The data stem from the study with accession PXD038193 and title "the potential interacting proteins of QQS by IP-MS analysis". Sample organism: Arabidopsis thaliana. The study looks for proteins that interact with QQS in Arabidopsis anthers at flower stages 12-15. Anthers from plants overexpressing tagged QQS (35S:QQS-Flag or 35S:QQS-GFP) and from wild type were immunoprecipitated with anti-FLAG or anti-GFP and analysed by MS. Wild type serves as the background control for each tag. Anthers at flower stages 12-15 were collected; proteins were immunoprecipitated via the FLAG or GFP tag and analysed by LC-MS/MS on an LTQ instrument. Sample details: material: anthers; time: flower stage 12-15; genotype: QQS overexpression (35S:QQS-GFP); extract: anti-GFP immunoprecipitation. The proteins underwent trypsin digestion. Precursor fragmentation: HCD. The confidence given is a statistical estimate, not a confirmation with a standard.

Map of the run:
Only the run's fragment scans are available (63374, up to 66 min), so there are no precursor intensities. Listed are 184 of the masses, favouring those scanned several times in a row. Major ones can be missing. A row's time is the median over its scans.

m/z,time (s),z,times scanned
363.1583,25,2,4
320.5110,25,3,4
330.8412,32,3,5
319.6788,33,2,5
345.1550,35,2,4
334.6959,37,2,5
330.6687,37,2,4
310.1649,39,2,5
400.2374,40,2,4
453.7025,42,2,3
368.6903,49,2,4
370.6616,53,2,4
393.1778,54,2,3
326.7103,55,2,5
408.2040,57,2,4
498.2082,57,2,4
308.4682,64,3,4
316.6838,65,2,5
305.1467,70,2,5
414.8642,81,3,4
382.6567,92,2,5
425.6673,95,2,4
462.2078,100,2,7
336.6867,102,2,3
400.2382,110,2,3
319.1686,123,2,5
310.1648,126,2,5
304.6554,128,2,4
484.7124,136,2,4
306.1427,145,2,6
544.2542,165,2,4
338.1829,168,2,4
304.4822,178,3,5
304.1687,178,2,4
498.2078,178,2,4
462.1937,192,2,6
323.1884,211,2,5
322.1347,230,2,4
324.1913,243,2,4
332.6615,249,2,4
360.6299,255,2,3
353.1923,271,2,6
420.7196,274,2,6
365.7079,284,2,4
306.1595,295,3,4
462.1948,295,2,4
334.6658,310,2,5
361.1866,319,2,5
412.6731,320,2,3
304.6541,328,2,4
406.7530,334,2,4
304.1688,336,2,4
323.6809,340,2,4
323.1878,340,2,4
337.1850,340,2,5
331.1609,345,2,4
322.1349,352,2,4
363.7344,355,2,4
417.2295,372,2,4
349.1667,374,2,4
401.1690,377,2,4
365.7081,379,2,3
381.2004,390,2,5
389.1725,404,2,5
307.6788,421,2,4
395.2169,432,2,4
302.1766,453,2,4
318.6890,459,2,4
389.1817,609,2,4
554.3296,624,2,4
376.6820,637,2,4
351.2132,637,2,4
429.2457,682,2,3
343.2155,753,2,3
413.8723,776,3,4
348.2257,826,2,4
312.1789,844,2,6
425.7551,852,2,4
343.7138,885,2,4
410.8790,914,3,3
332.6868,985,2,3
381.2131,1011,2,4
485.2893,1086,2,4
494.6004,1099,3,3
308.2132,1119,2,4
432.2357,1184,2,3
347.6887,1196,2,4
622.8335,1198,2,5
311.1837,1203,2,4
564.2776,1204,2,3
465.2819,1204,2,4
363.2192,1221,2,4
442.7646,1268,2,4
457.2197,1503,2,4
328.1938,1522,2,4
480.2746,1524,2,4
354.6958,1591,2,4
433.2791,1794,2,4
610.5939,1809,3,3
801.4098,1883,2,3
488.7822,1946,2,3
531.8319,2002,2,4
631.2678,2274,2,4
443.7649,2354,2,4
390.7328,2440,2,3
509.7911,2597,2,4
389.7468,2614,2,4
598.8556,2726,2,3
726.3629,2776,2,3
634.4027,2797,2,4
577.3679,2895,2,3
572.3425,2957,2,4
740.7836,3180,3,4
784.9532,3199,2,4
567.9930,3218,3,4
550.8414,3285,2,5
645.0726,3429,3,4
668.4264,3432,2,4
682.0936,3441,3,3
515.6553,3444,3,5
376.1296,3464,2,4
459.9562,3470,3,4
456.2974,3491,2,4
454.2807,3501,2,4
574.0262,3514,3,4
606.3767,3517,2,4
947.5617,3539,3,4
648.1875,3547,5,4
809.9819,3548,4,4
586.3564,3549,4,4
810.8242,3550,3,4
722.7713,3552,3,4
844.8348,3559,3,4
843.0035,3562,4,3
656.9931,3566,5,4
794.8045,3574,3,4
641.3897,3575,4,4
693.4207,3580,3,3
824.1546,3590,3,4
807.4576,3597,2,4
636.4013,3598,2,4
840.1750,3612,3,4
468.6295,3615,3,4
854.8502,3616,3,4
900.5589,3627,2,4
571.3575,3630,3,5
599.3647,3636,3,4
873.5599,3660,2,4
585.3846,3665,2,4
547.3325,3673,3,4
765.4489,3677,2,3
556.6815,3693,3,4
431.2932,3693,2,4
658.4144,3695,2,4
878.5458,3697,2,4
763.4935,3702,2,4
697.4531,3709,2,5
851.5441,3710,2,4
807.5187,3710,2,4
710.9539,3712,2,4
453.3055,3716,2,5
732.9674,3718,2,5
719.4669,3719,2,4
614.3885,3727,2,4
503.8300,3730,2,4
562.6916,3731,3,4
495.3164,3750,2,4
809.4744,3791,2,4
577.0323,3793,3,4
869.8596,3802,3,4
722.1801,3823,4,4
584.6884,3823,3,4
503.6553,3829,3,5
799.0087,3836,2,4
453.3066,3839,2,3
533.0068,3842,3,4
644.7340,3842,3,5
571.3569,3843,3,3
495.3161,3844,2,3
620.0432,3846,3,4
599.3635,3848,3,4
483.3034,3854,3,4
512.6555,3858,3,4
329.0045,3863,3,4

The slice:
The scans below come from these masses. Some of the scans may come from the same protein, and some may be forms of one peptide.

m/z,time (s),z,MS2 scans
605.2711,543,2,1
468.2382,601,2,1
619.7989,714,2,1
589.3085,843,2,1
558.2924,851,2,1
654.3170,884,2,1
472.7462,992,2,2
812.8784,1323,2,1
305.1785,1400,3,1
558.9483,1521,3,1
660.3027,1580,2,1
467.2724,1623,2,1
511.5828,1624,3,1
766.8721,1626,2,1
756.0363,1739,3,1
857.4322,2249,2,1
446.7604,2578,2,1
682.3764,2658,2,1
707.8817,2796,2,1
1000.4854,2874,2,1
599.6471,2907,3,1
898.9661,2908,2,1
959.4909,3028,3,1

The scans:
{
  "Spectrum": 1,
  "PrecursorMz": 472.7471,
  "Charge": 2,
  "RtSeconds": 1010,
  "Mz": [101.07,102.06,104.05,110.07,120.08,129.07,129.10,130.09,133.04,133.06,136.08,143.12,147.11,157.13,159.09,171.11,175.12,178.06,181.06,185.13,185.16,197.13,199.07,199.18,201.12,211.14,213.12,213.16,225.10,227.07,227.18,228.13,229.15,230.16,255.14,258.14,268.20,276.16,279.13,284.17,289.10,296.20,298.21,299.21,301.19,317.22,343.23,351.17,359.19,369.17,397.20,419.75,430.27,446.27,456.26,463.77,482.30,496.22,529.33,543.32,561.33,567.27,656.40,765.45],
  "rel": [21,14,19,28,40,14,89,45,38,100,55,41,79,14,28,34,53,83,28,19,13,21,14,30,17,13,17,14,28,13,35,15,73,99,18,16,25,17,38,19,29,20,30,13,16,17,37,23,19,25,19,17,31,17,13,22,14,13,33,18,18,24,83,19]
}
Annotated peaks: no ion series assigned
Best match: no peptide assigned

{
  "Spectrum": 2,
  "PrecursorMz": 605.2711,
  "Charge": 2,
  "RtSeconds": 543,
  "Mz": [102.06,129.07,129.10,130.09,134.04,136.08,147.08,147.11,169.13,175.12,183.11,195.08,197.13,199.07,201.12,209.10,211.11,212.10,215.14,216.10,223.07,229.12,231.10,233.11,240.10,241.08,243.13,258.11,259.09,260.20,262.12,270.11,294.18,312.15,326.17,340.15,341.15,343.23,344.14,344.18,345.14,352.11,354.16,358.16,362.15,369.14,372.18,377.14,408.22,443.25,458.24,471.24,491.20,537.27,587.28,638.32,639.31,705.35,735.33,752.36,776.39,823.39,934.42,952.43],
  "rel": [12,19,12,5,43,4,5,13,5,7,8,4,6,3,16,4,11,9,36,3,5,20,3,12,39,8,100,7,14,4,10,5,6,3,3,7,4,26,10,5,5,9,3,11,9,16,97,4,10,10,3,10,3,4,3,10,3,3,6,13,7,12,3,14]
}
Annotated peaks: 147.11 y_1 +K | 294.18 y_2 +F | 408.22 y_3 +N | 537.27 y_4 +E | 638.32 y_5 +T | 752.36 y_6 +N | 823.39 y_7 +A | 952.43 y_8 +E | 258.11 b_2 +EQ | 129.10 y_1-18 | 130.09 y_1-17 | 735.33 y_6-17 | 934.42 y_8-18 | 240.10 b_2-18 | 241.08 b_2-17 | 369.14 b_3-18 | 102.06 a_1 | 345.14 internal NTE
Best match: EQEANTENFK [99%]

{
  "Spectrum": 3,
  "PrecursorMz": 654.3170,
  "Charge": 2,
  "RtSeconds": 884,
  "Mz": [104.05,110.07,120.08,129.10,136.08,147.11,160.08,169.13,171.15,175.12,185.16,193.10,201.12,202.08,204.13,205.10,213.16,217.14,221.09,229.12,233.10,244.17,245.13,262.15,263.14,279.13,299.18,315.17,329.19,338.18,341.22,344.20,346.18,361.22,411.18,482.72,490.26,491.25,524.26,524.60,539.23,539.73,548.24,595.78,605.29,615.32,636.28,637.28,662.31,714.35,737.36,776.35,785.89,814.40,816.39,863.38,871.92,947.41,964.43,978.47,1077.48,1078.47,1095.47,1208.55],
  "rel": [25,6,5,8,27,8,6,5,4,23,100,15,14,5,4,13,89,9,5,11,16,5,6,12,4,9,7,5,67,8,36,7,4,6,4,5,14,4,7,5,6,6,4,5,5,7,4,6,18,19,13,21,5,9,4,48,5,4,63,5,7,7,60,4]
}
Annotated peaks: 175.12 y_1 +R | 262.15 y_2 +S | 361.22 y_3 +V | 490.26 y_4 +E | 605.29 y_5 +D | 662.31 y_6 +G | 776.35 y_7 +N | 863.38 y_8 +S | 964.43 y_9 +T | 482.72 y_9^2+ | 1095.47 y_10 +M | 548.24 y_10^2+ | 1208.55 y_11 +L | 213.16 b_2 +VL | 344.20 b_3 +M | 947.41 b_9 | 539.23 y_10-18^2+ | 539.73 y_10-17^2+ | 595.78 y_11-18^2+ | 185.16 a_2 | 201.12 internal EV-28 | 202.08 internal SN | 205.10 internal MT-28 | 229.12 internal EV | 233.10 internal MT | 104.05 immonium M
Best match: VLMTSNGDEVSR [99%]

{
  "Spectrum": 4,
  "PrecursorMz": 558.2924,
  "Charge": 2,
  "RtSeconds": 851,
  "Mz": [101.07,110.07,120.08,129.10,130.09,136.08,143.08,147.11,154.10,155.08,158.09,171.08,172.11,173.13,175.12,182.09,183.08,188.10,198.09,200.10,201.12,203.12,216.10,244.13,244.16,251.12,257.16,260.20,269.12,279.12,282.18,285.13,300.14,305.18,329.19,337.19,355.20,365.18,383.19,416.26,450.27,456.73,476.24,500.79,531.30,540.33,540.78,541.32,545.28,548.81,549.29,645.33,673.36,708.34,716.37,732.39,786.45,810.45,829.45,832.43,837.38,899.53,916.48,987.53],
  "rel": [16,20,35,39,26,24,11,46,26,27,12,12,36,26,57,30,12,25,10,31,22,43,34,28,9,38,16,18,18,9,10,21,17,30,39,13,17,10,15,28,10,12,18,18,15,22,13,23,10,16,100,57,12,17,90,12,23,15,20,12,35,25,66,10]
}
Annotated peaks: 175.12 y_1 +R | 416.26 y_3 +QL | 645.33 y_5 +ND | 716.37 y_6 +A | 829.45 y_7 +L | 916.48 y_8 +S | 987.53 y_9 +A | 200.10 b_2 +QA | 158.09 y_1-17 | 182.09 b_2-18 | 183.08 b_2-17 | 269.12 b_3-18 | 383.19 b_4-17 | 101.07 a_1 | 172.11 a_2 | 549.29 parent-18^2+
Best match: QASLANDQLR [99%]

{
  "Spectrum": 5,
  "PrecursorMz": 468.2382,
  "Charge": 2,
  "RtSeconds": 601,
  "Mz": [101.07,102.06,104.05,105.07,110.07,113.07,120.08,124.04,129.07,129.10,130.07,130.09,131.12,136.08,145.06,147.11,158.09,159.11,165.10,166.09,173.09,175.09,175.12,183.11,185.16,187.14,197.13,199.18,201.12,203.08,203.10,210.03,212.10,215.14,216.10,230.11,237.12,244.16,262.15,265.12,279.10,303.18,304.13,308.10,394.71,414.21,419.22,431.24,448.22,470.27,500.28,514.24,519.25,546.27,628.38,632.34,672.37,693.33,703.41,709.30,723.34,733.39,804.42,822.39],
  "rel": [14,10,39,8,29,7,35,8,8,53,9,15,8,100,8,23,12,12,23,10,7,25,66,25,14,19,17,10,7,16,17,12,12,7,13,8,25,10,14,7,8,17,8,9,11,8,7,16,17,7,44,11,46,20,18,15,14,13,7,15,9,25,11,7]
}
Annotated peaks: 175.12 y_1 +R | 448.22 y_4 +SGE | 519.25 y_5 +A | 632.34 y_6 +I | 733.39 y_7 +T | 804.42 y_8 +A | 203.08 b_2 +MA | 304.13 b_3 +T | 158.09 y_1-17 | 216.10 y_4-17^2+ | 175.09 a_2 | 102.06 immonium E | 104.05 immonium M
Best match: MATIASGER [90%]

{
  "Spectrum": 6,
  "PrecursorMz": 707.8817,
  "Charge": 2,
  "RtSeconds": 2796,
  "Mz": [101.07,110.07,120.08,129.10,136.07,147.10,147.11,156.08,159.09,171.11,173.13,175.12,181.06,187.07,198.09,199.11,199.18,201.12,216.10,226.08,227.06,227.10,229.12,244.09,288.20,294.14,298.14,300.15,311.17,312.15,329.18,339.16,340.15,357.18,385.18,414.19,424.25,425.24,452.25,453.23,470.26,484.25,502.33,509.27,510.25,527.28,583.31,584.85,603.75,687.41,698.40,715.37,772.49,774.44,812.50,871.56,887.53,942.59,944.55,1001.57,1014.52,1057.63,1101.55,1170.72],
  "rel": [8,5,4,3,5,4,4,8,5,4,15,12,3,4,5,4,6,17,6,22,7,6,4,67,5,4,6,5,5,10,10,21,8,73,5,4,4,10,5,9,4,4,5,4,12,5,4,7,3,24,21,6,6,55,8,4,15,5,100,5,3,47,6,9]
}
Annotated peaks: 147.11 y_1 +K | 715.37 y_6 | 1014.52 y_9 +GEL | 1101.55 y_10 +S | 201.12 b_2 +SI | 129.10 y_1-18 | 173.13 a_2 | 159.09 immonium W
Best match: SIISGELPVGWEK [40%]

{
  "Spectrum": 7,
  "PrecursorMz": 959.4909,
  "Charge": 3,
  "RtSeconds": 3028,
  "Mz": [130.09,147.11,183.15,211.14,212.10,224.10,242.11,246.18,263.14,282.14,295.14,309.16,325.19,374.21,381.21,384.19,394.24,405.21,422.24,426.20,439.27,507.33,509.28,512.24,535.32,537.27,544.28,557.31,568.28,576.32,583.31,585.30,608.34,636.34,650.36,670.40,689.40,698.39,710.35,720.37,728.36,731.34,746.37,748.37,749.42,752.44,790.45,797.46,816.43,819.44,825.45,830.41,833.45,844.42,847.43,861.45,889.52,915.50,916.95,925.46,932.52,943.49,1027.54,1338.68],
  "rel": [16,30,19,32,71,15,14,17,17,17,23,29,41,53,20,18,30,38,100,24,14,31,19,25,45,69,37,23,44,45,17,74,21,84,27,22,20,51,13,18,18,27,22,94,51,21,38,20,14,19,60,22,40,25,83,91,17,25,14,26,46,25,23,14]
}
Annotated peaks: 147.11 y_1 +K | 246.18 y_2 +V | 576.32 y_5 +GC[Carbamidomethyl]L | 689.40 y_6 +L | 790.45 y_7 +T | 889.52 y_8 +V | 1338.68 y_12 | 925.46 y_18^2+ | 583.31 b_6 | 746.37 b_7 +Y | 1027.54 b_10 +PLA | 130.09 y_1-17 | 916.95 y_18-17^2+ | 282.14 b_3-18 | 728.36 b_7-18
Best match: TTPPSVYPLAPGSAAQTNSM[Oxidation]VTLGC[Carbamidomethyl]LVK [90%]

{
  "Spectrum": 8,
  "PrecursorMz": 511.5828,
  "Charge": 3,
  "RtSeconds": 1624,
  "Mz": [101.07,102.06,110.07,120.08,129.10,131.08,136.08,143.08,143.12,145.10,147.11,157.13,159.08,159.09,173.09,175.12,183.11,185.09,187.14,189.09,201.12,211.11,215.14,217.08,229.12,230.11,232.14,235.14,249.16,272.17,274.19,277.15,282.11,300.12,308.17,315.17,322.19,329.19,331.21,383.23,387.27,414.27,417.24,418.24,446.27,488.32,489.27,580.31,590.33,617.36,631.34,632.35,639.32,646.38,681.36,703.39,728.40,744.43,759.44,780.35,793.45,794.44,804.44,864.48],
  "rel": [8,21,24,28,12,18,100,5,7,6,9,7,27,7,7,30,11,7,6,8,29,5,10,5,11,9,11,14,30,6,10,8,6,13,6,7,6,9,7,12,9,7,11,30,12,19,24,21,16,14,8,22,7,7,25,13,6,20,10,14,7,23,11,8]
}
Annotated peaks: 175.12 y_1 +R | 232.14 y_2 +G | 331.21 y_3 +V | 418.24 y_4 +S | 489.27 y_5 +A | 590.33 y_6 +T | 308.17 b_3 +GLH | 780.35 b_7 | 143.12 a_2 | 102.06 immonium E | 110.07 immonium H | 136.08 immonium Y
Best match: GLHLDDEYTASVGR [99%]

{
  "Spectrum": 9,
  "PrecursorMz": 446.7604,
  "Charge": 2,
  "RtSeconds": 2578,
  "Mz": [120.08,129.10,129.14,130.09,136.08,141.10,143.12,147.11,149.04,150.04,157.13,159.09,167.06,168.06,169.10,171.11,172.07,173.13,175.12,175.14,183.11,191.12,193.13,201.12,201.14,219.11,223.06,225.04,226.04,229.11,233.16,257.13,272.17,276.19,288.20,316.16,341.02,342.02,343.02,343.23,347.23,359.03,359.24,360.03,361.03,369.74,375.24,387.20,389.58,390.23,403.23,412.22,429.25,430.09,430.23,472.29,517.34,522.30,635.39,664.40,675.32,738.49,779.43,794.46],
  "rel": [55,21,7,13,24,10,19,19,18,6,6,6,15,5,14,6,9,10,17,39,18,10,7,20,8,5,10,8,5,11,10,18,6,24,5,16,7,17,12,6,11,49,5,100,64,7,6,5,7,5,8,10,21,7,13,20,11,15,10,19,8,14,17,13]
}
Annotated peaks: 147.11 y_1 +K | 347.23 y_3 +SL | 517.34 y_5 +GI | 664.40 y_6 +F | 779.43 y_7 +D | 129.10 y_1-18 | 130.09 y_1-17 | 201.12 a_2 | 120.08 immonium F
Best match: LDFGISLK [98%]

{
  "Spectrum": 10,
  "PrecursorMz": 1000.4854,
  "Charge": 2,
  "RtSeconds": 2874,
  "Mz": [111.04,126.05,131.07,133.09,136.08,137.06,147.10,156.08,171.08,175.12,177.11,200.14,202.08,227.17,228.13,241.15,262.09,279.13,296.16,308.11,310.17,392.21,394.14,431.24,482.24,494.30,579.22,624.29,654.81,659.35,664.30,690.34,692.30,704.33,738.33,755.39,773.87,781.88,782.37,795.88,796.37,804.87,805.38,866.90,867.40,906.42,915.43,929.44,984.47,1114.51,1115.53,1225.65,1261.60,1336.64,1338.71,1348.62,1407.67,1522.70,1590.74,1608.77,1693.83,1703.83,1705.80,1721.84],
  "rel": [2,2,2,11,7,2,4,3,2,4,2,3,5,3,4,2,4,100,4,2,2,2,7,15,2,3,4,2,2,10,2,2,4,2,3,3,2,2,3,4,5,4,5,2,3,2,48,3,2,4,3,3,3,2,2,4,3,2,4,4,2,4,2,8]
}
Annotated peaks: 175.12 y_1 +R | 929.44 y_8 | 1114.51 y_10 +GQ | 1261.60 y_11 +F | 1348.62 y_12 +S | 866.90 y_15^2+ +PTW | 915.43 y_16^2+ +P | 906.42 y_16-18^2+ | 296.16 internal PPT | 482.24 internal PPTW | 136.08 immonium Y | 867.40 y_15^2+ iso1
Best match: VAPPTWSFGQTYTGGQFR [85%]

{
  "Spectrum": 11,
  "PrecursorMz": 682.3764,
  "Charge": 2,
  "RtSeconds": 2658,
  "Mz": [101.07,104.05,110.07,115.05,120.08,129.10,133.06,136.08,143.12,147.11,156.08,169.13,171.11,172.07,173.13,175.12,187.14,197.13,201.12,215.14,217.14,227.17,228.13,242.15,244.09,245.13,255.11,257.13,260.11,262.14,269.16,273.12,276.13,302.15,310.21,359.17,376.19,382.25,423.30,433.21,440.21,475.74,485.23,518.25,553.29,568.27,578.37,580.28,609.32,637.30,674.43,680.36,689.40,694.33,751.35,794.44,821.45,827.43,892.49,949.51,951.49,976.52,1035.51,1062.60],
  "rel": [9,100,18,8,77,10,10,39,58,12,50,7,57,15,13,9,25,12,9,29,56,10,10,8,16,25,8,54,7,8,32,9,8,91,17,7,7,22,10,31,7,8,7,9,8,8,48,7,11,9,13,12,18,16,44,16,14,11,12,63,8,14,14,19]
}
Annotated peaks: 156.08 y_1 +H | 269.16 y_2 +L | 382.25 y_3 +I | 578.37 y_5 +PV | 821.45 y_7 +DQ | 892.49 y_8 +A | 949.51 y_9 +G | 1062.60 y_10 +L | 171.11 b_2 +GI | 302.15 b_3 +M | 689.40 y_6-17 | 143.12 a_2 | 169.13 internal PV-28 | 197.13 internal PV | 217.14 internal IM-28 | 227.17 internal IL | 242.15 internal LGA | 244.09 internal DQ | 245.13 internal IM | 310.21 internal PVI | 423.30 internal PVIL | 440.21 internal DQPV | 101.07 immonium Q | 104.05 immonium M | 110.07 immonium H
Best match: GIMLGADQPVILH [99%]

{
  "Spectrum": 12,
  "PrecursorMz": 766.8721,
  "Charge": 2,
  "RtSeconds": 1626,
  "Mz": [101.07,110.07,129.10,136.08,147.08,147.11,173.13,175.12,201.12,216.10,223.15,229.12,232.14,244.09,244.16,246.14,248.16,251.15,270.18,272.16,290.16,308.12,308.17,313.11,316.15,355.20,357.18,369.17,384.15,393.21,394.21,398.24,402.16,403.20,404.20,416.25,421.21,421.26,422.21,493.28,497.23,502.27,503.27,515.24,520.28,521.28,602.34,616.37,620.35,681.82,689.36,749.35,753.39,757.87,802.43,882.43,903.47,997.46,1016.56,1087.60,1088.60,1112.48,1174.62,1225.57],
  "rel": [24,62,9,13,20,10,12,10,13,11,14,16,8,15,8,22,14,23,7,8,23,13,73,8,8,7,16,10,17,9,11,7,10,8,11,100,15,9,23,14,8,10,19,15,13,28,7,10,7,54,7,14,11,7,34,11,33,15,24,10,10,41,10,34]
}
The same neutral mass as scan 8, at another charge and at about the same time. Shared peaks include that scan's b_3, y_1 and y_2.
Annotated peaks: 175.12 y_1 +R | 232.14 y_2 +G | 753.39 y_7 | 882.43 y_8 +E | 997.46 y_9 +D | 1112.48 y_10 +D | 1225.57 y_11 +L | 681.82 y_12^2+ +H | 308.17 b_3 +GLH | 421.26 b_4 +L | 290.16 b_3-18 | 757.87 parent-18^2+ | 110.07 immonium H | 136.08 immonium Y
Best match: GLHLDDEYTASVGR [99%]

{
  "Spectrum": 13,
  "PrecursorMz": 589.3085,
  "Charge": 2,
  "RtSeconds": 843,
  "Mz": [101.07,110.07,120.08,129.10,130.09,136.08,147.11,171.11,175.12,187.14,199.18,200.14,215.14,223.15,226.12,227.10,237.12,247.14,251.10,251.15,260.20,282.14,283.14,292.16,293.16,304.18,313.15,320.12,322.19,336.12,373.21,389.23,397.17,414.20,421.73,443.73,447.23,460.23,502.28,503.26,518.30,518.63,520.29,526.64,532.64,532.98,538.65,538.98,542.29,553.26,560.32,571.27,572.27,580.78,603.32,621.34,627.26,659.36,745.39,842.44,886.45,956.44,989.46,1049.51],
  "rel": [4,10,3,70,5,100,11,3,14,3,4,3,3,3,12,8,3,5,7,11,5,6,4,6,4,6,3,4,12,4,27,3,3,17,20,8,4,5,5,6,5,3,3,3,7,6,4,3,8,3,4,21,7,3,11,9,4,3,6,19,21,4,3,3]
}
Annotated peaks: 147.11 y_1 +K | 260.20 y_2 +L | 886.45 y_8 | 443.73 y_8^2+ | 1049.51 y_9 +Y | 292.16 b_2 +KY | 129.10 y_1-18 | 130.09 y_1-17 | 627.26 internal PEEAAE | 136.08 immonium Y
Best match: KYPEEAAELK [99%]

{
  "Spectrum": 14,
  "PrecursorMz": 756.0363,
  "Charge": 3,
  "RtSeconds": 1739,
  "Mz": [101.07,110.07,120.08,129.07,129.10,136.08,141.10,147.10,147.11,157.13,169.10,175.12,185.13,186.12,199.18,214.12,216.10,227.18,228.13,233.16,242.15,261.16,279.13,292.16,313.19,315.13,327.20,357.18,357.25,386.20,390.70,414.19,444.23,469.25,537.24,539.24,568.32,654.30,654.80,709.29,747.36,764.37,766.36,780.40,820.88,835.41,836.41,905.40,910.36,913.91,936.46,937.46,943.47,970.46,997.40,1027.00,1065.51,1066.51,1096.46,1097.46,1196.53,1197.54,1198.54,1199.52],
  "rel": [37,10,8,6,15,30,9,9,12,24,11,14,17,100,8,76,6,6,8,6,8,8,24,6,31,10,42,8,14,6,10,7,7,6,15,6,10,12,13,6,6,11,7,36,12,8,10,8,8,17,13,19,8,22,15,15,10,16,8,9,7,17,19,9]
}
Annotated peaks: 147.11 y_1 +K | 469.25 y_4 +NHA | 568.32 y_5 +V | 780.40 y_7 +PD | 390.70 y_7^2+ | 943.47 y_8 +Y | 820.88 y_15^2+ | 913.91 y_16^2+ +W | 970.46 y_17^2+ +I | 1027.00 y_18^2+ +I | 214.12 b_2 +NV | 327.20 b_3 +I | 129.10 y_1-18 | 905.40 y_16-17^2+ | 186.12 a_2 | 199.18 internal II-28 | 216.10 internal SQ | 227.18 internal II | 101.07 immonium Q | 110.07 immonium H | 136.08 immonium Y
Best match: NVIIWGNHSSSQYPDVNHAK [90%]
Probable second peptide in the scan: ALQMETANISSGMR/2 at m/z 754.86, with 175.12 y_1 | 185.13 b_2 | 313.19 b_3 | 444.23 b_4 | 537.24 y_5 | 764.37 y_7 | 835.41 y_8 | 936.46 y_9

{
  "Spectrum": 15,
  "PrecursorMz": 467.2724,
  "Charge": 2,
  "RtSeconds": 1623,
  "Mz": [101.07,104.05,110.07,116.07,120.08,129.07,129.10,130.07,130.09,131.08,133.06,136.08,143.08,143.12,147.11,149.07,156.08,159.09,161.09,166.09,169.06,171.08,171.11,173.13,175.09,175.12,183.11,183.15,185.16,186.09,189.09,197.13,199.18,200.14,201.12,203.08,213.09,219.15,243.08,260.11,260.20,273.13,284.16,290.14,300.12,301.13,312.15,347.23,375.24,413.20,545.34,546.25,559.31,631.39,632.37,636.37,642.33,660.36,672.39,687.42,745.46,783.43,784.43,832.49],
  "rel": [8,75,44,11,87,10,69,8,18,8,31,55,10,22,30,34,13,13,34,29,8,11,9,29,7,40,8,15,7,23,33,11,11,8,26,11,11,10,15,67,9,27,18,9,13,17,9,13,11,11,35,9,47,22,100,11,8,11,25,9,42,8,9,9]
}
Annotated peaks: 175.12 y_1 +R | 545.34 y_5 | 632.37 y_6 +S | 745.46 y_7 +L | 832.49 y_8 +S | 189.09 b_2 +TS | 559.31 b_6 | 171.08 b_2-18 | 284.16 b_3-18 | 161.09 a_2
Best match: TSLSGISLR [99%]

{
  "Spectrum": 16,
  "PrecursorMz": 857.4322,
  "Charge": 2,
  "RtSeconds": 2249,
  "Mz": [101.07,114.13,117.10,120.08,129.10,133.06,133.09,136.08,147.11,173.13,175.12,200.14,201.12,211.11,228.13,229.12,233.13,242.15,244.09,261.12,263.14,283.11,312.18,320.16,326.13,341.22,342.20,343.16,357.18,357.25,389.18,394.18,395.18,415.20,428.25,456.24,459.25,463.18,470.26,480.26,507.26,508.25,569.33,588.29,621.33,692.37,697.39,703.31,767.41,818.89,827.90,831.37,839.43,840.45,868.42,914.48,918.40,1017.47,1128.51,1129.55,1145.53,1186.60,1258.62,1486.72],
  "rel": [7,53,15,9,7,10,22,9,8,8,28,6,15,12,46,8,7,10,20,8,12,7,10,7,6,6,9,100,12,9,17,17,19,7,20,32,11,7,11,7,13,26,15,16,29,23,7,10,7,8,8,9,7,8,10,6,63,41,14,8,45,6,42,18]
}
Annotated peaks: 175.12 y_1 +R | 312.18 y_2 +H | 459.25 y_3 +F | 588.29 y_4 +E | 703.31 y_5 +D | 831.37 y_6 +Q | 918.40 y_7 +S | 1017.47 y_8 +V | 1145.53 y_9 +Q | 1258.62 y_10 +L | 1486.72 y_12 +DI | 228.13 b_2 +VQ | 343.16 b_3 +D | 456.24 b_4 +I | 569.33 b_5 +L | 697.39 b_6 +Q | 1128.51 y_9-17 | 211.11 b_2-17 | 326.13 b_3-17 | 200.14 a_2 | 428.25 a_4 | 242.15 internal LQ | 244.09 internal QD | 341.22 internal LQV | 342.20 internal DIL | 357.18 internal QDI | 470.26 internal QDIL | 101.07 immonium Q | 120.08 immonium F
Best match: VQDILQVSQDEFHR [99%]

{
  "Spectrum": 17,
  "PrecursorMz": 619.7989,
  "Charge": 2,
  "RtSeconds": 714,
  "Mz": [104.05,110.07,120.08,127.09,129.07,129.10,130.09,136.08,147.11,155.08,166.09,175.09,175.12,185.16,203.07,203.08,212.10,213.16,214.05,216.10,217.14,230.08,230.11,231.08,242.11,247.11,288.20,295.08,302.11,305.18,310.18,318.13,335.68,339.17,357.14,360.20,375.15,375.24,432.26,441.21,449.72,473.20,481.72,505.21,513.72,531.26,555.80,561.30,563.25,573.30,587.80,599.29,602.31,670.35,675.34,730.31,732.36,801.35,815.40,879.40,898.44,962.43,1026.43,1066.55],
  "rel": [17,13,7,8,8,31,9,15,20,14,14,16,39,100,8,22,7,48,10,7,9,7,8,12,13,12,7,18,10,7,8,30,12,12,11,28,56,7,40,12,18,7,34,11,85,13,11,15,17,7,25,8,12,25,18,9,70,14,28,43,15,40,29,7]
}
Annotated peaks: 175.12 y_1 +R | 288.20 y_2 +L | 375.24 y_3 +S | 432.26 y_4 +G | 561.30 y_5 +E | 675.34 y_6 +N | 732.36 y_7 +G | 879.40 y_8 +M[Oxidation] | 1026.43 y_9 +M[Oxidation] | 513.72 y_9^2+ | 563.25 y_10^2+ +V | 213.16 b_2 +LV | 360.20 b_3 +M[Oxidation] | 815.40 y_8-64 | 962.43 y_9-64 | 481.72 y_9-64^2+ | 505.21 y_9-17^2+ | 531.26 y_10-64^2+ | 185.16 a_2 | 587.80 parent-64^2+ | 247.11 internal VM[Oxidation] | 295.08 internal M[Oxidation]M[Oxidation] | 104.05 immonium M
Best match: LVM[Oxidation]M[Oxidation]GNEGSLR [99%]

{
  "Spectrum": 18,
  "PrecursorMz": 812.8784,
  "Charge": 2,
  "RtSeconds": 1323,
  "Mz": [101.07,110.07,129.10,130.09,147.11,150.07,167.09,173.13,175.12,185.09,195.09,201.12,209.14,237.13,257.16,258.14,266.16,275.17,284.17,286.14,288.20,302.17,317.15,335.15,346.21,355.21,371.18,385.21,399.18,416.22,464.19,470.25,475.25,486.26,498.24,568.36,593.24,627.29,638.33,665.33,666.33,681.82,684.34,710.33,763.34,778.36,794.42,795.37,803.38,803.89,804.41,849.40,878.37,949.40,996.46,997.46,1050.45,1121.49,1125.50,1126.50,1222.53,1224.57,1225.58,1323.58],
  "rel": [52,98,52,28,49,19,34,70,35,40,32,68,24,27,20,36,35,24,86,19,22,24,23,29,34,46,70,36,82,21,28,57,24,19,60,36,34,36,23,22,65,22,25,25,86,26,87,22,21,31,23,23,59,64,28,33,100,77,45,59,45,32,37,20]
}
Annotated peaks: 175.12 y_1 +R | 335.15 y_2 +C[Carbamidomethyl] | 464.19 y_3 +E | 593.24 y_4 +E | 763.34 y_6 +GI | 878.37 y_7 +D | 949.40 y_8 +A | 1050.45 y_9 +T | 1121.49 y_10 +A | 1222.53 y_11 +T | 1323.58 y_12 +T | 201.12 b_2 +SL | 302.17 b_3 +T | 385.21 b_4-18 | 486.26 b_5-18 | 173.13 a_2 | 286.14 internal DGI
Best match: SLTTTATADGIEEC[Carbamidomethyl]R [99%]

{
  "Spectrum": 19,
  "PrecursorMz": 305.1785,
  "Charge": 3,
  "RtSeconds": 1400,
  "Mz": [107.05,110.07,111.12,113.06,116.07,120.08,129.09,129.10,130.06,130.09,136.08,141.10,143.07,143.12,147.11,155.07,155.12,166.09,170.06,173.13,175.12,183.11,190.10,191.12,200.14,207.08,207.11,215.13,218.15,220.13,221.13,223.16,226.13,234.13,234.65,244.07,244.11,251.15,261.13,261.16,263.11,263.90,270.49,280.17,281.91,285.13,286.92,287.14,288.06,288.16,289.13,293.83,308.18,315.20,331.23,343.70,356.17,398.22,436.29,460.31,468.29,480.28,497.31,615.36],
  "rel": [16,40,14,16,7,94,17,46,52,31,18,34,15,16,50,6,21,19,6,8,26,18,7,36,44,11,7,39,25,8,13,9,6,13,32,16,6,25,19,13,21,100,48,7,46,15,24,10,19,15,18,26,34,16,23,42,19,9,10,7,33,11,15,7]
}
Annotated peaks: 147.11 y_1 +K | 218.15 y_2 +A | 331.23 y_3 +L | 468.29 y_4 +H | 234.65 y_4^2+ | 615.36 y_5 +F | 308.18 y_5^2+ | 343.70 y_6^2+ +A | 129.10 y_1-18 | 130.09 y_1-17 | 200.14 a_2 | 356.17 internal AFH | 398.22 internal FHL | 110.07 immonium H | 120.08 immonium F
Best match: NIAFHLAK [90%]

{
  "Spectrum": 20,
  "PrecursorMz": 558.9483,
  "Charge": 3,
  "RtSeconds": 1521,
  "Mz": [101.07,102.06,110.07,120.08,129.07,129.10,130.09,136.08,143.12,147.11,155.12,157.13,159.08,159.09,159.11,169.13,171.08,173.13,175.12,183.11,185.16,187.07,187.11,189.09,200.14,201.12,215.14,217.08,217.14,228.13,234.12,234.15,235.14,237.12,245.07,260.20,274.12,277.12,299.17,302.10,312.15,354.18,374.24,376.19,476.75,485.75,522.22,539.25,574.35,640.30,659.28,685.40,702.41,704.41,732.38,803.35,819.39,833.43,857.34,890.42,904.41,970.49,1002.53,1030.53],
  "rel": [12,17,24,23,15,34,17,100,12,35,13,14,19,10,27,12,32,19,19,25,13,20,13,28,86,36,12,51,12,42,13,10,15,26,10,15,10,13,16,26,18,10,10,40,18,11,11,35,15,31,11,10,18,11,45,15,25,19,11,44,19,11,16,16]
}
Annotated peaks: 147.11 y_1 +K | 234.15 y_2 +S | 833.43 y_8 | 970.49 y_9 +H | 485.75 y_9^2+ | 217.08 b_2 +TD | 129.10 y_1-18 | 130.09 y_1-17 | 476.75 y_9-18^2+ | 189.09 a_2 | 101.07 immonium Q | 102.06 immonium E | 110.07 immonium H | 120.08 immonium F
Best match: TDEFVIHTPTQTASK [90%]

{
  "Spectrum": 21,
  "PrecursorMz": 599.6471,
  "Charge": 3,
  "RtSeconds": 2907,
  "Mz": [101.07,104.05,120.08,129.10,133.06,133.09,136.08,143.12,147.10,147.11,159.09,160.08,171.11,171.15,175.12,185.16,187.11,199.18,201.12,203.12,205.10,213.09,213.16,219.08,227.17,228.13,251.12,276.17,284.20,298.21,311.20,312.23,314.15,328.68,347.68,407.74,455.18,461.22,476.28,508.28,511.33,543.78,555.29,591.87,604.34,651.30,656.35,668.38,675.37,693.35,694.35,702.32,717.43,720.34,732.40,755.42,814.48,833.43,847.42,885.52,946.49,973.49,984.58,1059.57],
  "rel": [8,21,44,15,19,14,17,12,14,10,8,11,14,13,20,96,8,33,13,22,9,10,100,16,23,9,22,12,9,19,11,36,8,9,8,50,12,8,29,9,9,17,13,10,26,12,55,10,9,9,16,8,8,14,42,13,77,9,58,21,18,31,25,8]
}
Annotated peaks: 175.12 y_1 +R | 276.17 y_2 +T | 476.28 y_4 +SL | 604.34 y_5 +Q | 675.37 y_6 +A | 732.40 y_7 +G | 847.42 y_8 +D | 946.49 y_9 +V | 1059.57 y_10 +L | 720.34 b_7-18 | 833.43 b_8-18 | 251.12 a_2 | 312.23 internal VLV | 101.07 immonium Q | 104.05 immonium M | 120.08 immonium F
Best match: FMTGTTVLVDGAQSLTR [99%]

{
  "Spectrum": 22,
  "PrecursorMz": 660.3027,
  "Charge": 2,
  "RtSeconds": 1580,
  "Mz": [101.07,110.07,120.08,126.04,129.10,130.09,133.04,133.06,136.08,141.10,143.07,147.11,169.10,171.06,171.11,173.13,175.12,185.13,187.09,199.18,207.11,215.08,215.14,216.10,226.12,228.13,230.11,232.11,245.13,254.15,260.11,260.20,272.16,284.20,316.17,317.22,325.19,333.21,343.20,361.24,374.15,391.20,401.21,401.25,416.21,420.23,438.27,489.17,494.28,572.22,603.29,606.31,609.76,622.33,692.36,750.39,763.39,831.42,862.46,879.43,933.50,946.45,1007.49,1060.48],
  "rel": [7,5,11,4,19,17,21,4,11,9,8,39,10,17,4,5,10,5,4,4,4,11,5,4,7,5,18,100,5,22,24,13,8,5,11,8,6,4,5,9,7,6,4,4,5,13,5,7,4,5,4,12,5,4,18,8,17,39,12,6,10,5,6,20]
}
Annotated peaks: 147.11 y_1 +K | 260.20 y_2 +I | 420.23 y_3 +C[Carbamidomethyl] | 606.31 y_4 +W | 831.42 y_6 +PQ | 416.21 y_6^2+ | 946.45 y_7 +D | 1060.48 y_8 +N | 260.11 b_2 +C[Carbamidomethyl]V | 374.15 b_3 +N | 489.17 b_4 +D | 129.10 y_1-18 | 130.09 y_1-17 | 133.04 a_1 | 232.11 a_2 | 226.12 internal PQ | 101.07 immonium Q
Best match: C[Carbamidomethyl]VNDPQWC[Carbamidomethyl]IK [90%]
Probable second peptide in the scan: GTILAVAGGSSASVK/2 at m/z 659.37, with 272.16 b_3 | 333.21 y_3 | 692.36 y_8 | 763.39 y_9 | 862.46 y_10 | 933.50 y_11

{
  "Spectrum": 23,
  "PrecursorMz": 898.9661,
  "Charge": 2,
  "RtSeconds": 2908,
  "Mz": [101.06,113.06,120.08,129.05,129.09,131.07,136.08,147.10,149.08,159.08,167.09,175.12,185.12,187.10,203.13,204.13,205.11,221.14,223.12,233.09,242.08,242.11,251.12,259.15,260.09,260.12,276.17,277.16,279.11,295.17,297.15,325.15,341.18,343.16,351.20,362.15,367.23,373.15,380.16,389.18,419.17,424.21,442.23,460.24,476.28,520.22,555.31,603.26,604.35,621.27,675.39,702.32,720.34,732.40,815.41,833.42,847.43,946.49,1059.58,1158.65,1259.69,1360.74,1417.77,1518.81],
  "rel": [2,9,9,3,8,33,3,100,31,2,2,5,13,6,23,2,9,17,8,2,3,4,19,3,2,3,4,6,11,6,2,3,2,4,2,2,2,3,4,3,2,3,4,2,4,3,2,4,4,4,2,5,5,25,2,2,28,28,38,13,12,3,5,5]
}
The same neutral mass as scan 21, at another charge and at about the same time. The peaks in common include that scan's y_1, y_2, y_4, y_5, y_7, y_8, y_9 and y_10.
Annotated peaks: 175.12 y_1 +R | 276.17 y_2 +T | 476.28 y_4 +SL | 604.35 y_5 +Q | 732.40 y_7 +GA | 847.43 y_8 +D | 424.21 y_8^2+ | 946.49 y_9 +V | 1059.58 y_10 +L | 1158.65 y_11 +V | 1259.69 y_12 +T | 1360.74 y_13 +T | 1417.77 y_14 +G | 1518.81 y_15 +T | 279.11 b_2 +FM | 380.16 b_3 +T | 362.15 b_3-18 | 419.17 b_4-18 | 520.22 b_5-18 | 621.27 b_6-18 | 720.34 b_7-18 | 833.42 b_8-18 | 251.12 a_2 | 159.08 internal TG | 233.09 internal MT | 242.11 internal TGT-18 | 260.12 internal TGT | 343.16 internal VDGA | 120.08 immonium F
Best match: FMTGTTVLVDGAQSLTR [99%]

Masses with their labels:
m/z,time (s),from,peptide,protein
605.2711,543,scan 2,EQEANTENFK,ERF1-1
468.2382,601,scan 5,MATIASGER,F28J7.36
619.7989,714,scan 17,LVM[Oxidation]M[Oxidation]GNEGSLR,F28J7.36
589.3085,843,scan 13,KYPEEAAELK,TKL-2
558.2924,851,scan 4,QASLANDQLR,ACX1
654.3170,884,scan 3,VLMTSNGDEVSR,F28J7.36
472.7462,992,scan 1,unknown,-
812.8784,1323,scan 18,SLTTTATADGIEEC[Carbamidomethyl]R,ACX1
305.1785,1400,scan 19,NIAFHLAK,F28J7.36
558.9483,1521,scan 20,TDEFVIHTPTQTASK,ACX1
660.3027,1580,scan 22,C[Carbamidomethyl]VNDPQWC[Carbamidomethyl]IK,EXPA5
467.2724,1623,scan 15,TSLSGISLR,hypothetical protein (A0A178UDG0)
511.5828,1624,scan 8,GLHLDDEYTASVGR,F28J7.36
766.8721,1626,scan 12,GLHLDDEYTASVGR,F28J7.36
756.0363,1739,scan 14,NVIIWGNHSSSQYPDVNHAK,MDH1
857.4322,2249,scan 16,VQDILQVSQDEFHR,F28J7.36
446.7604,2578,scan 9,LDFGISLK,HCF164
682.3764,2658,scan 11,GIMLGADQPVILH,MDH1 (or a close relative)
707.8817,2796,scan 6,SIISGELPVGWEK (only a guess),"TKL-2, if the peptide is right"
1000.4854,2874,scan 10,VAPPTWSFGQTYTGGQFR,EXPA5
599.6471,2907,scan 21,FMTGTTVLVDGAQSLTR,F28J7.36
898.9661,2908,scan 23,FMTGTTVLVDGAQSLTR,F28J7.36
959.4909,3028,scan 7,TTPPSVYPLAPGSAAQTNSM[Oxidation]VTLGC[Carbamidomethyl]LVK,-

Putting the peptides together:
- Scans 3, 5, 8, 12, 16, 17, 19, 21 and 23: 7 peptides of F28J7.36 protein (F28J7.36, Q9SGI2). These scans cover residues 8-27, 32-42, 130-143, 175-183, 223-236 and 273-289 of its 296 residues.
- Scans 4, 18 and 20: 3 peptides of Peroxisomal acyl-coenzyme A oxidase 1 (ACX1, O65202). These scans cover residues 159-173, 382-396 and 581-590 of its 664 residues.
- Scans 10 and 22: 2 peptides of Expansin-A5 (EXPA5, Q38864). These scans cover residues 95-104 and 237-254 of its 255 residues.
- Scans 11 and 14: 2 peptides of Malate dehydrogenase 1, cytoplasmic (MDH1, P93819). These scans cover residues 28-40 and 181-200 of its 332 residues. 1 of the peptides could also come from a close relative.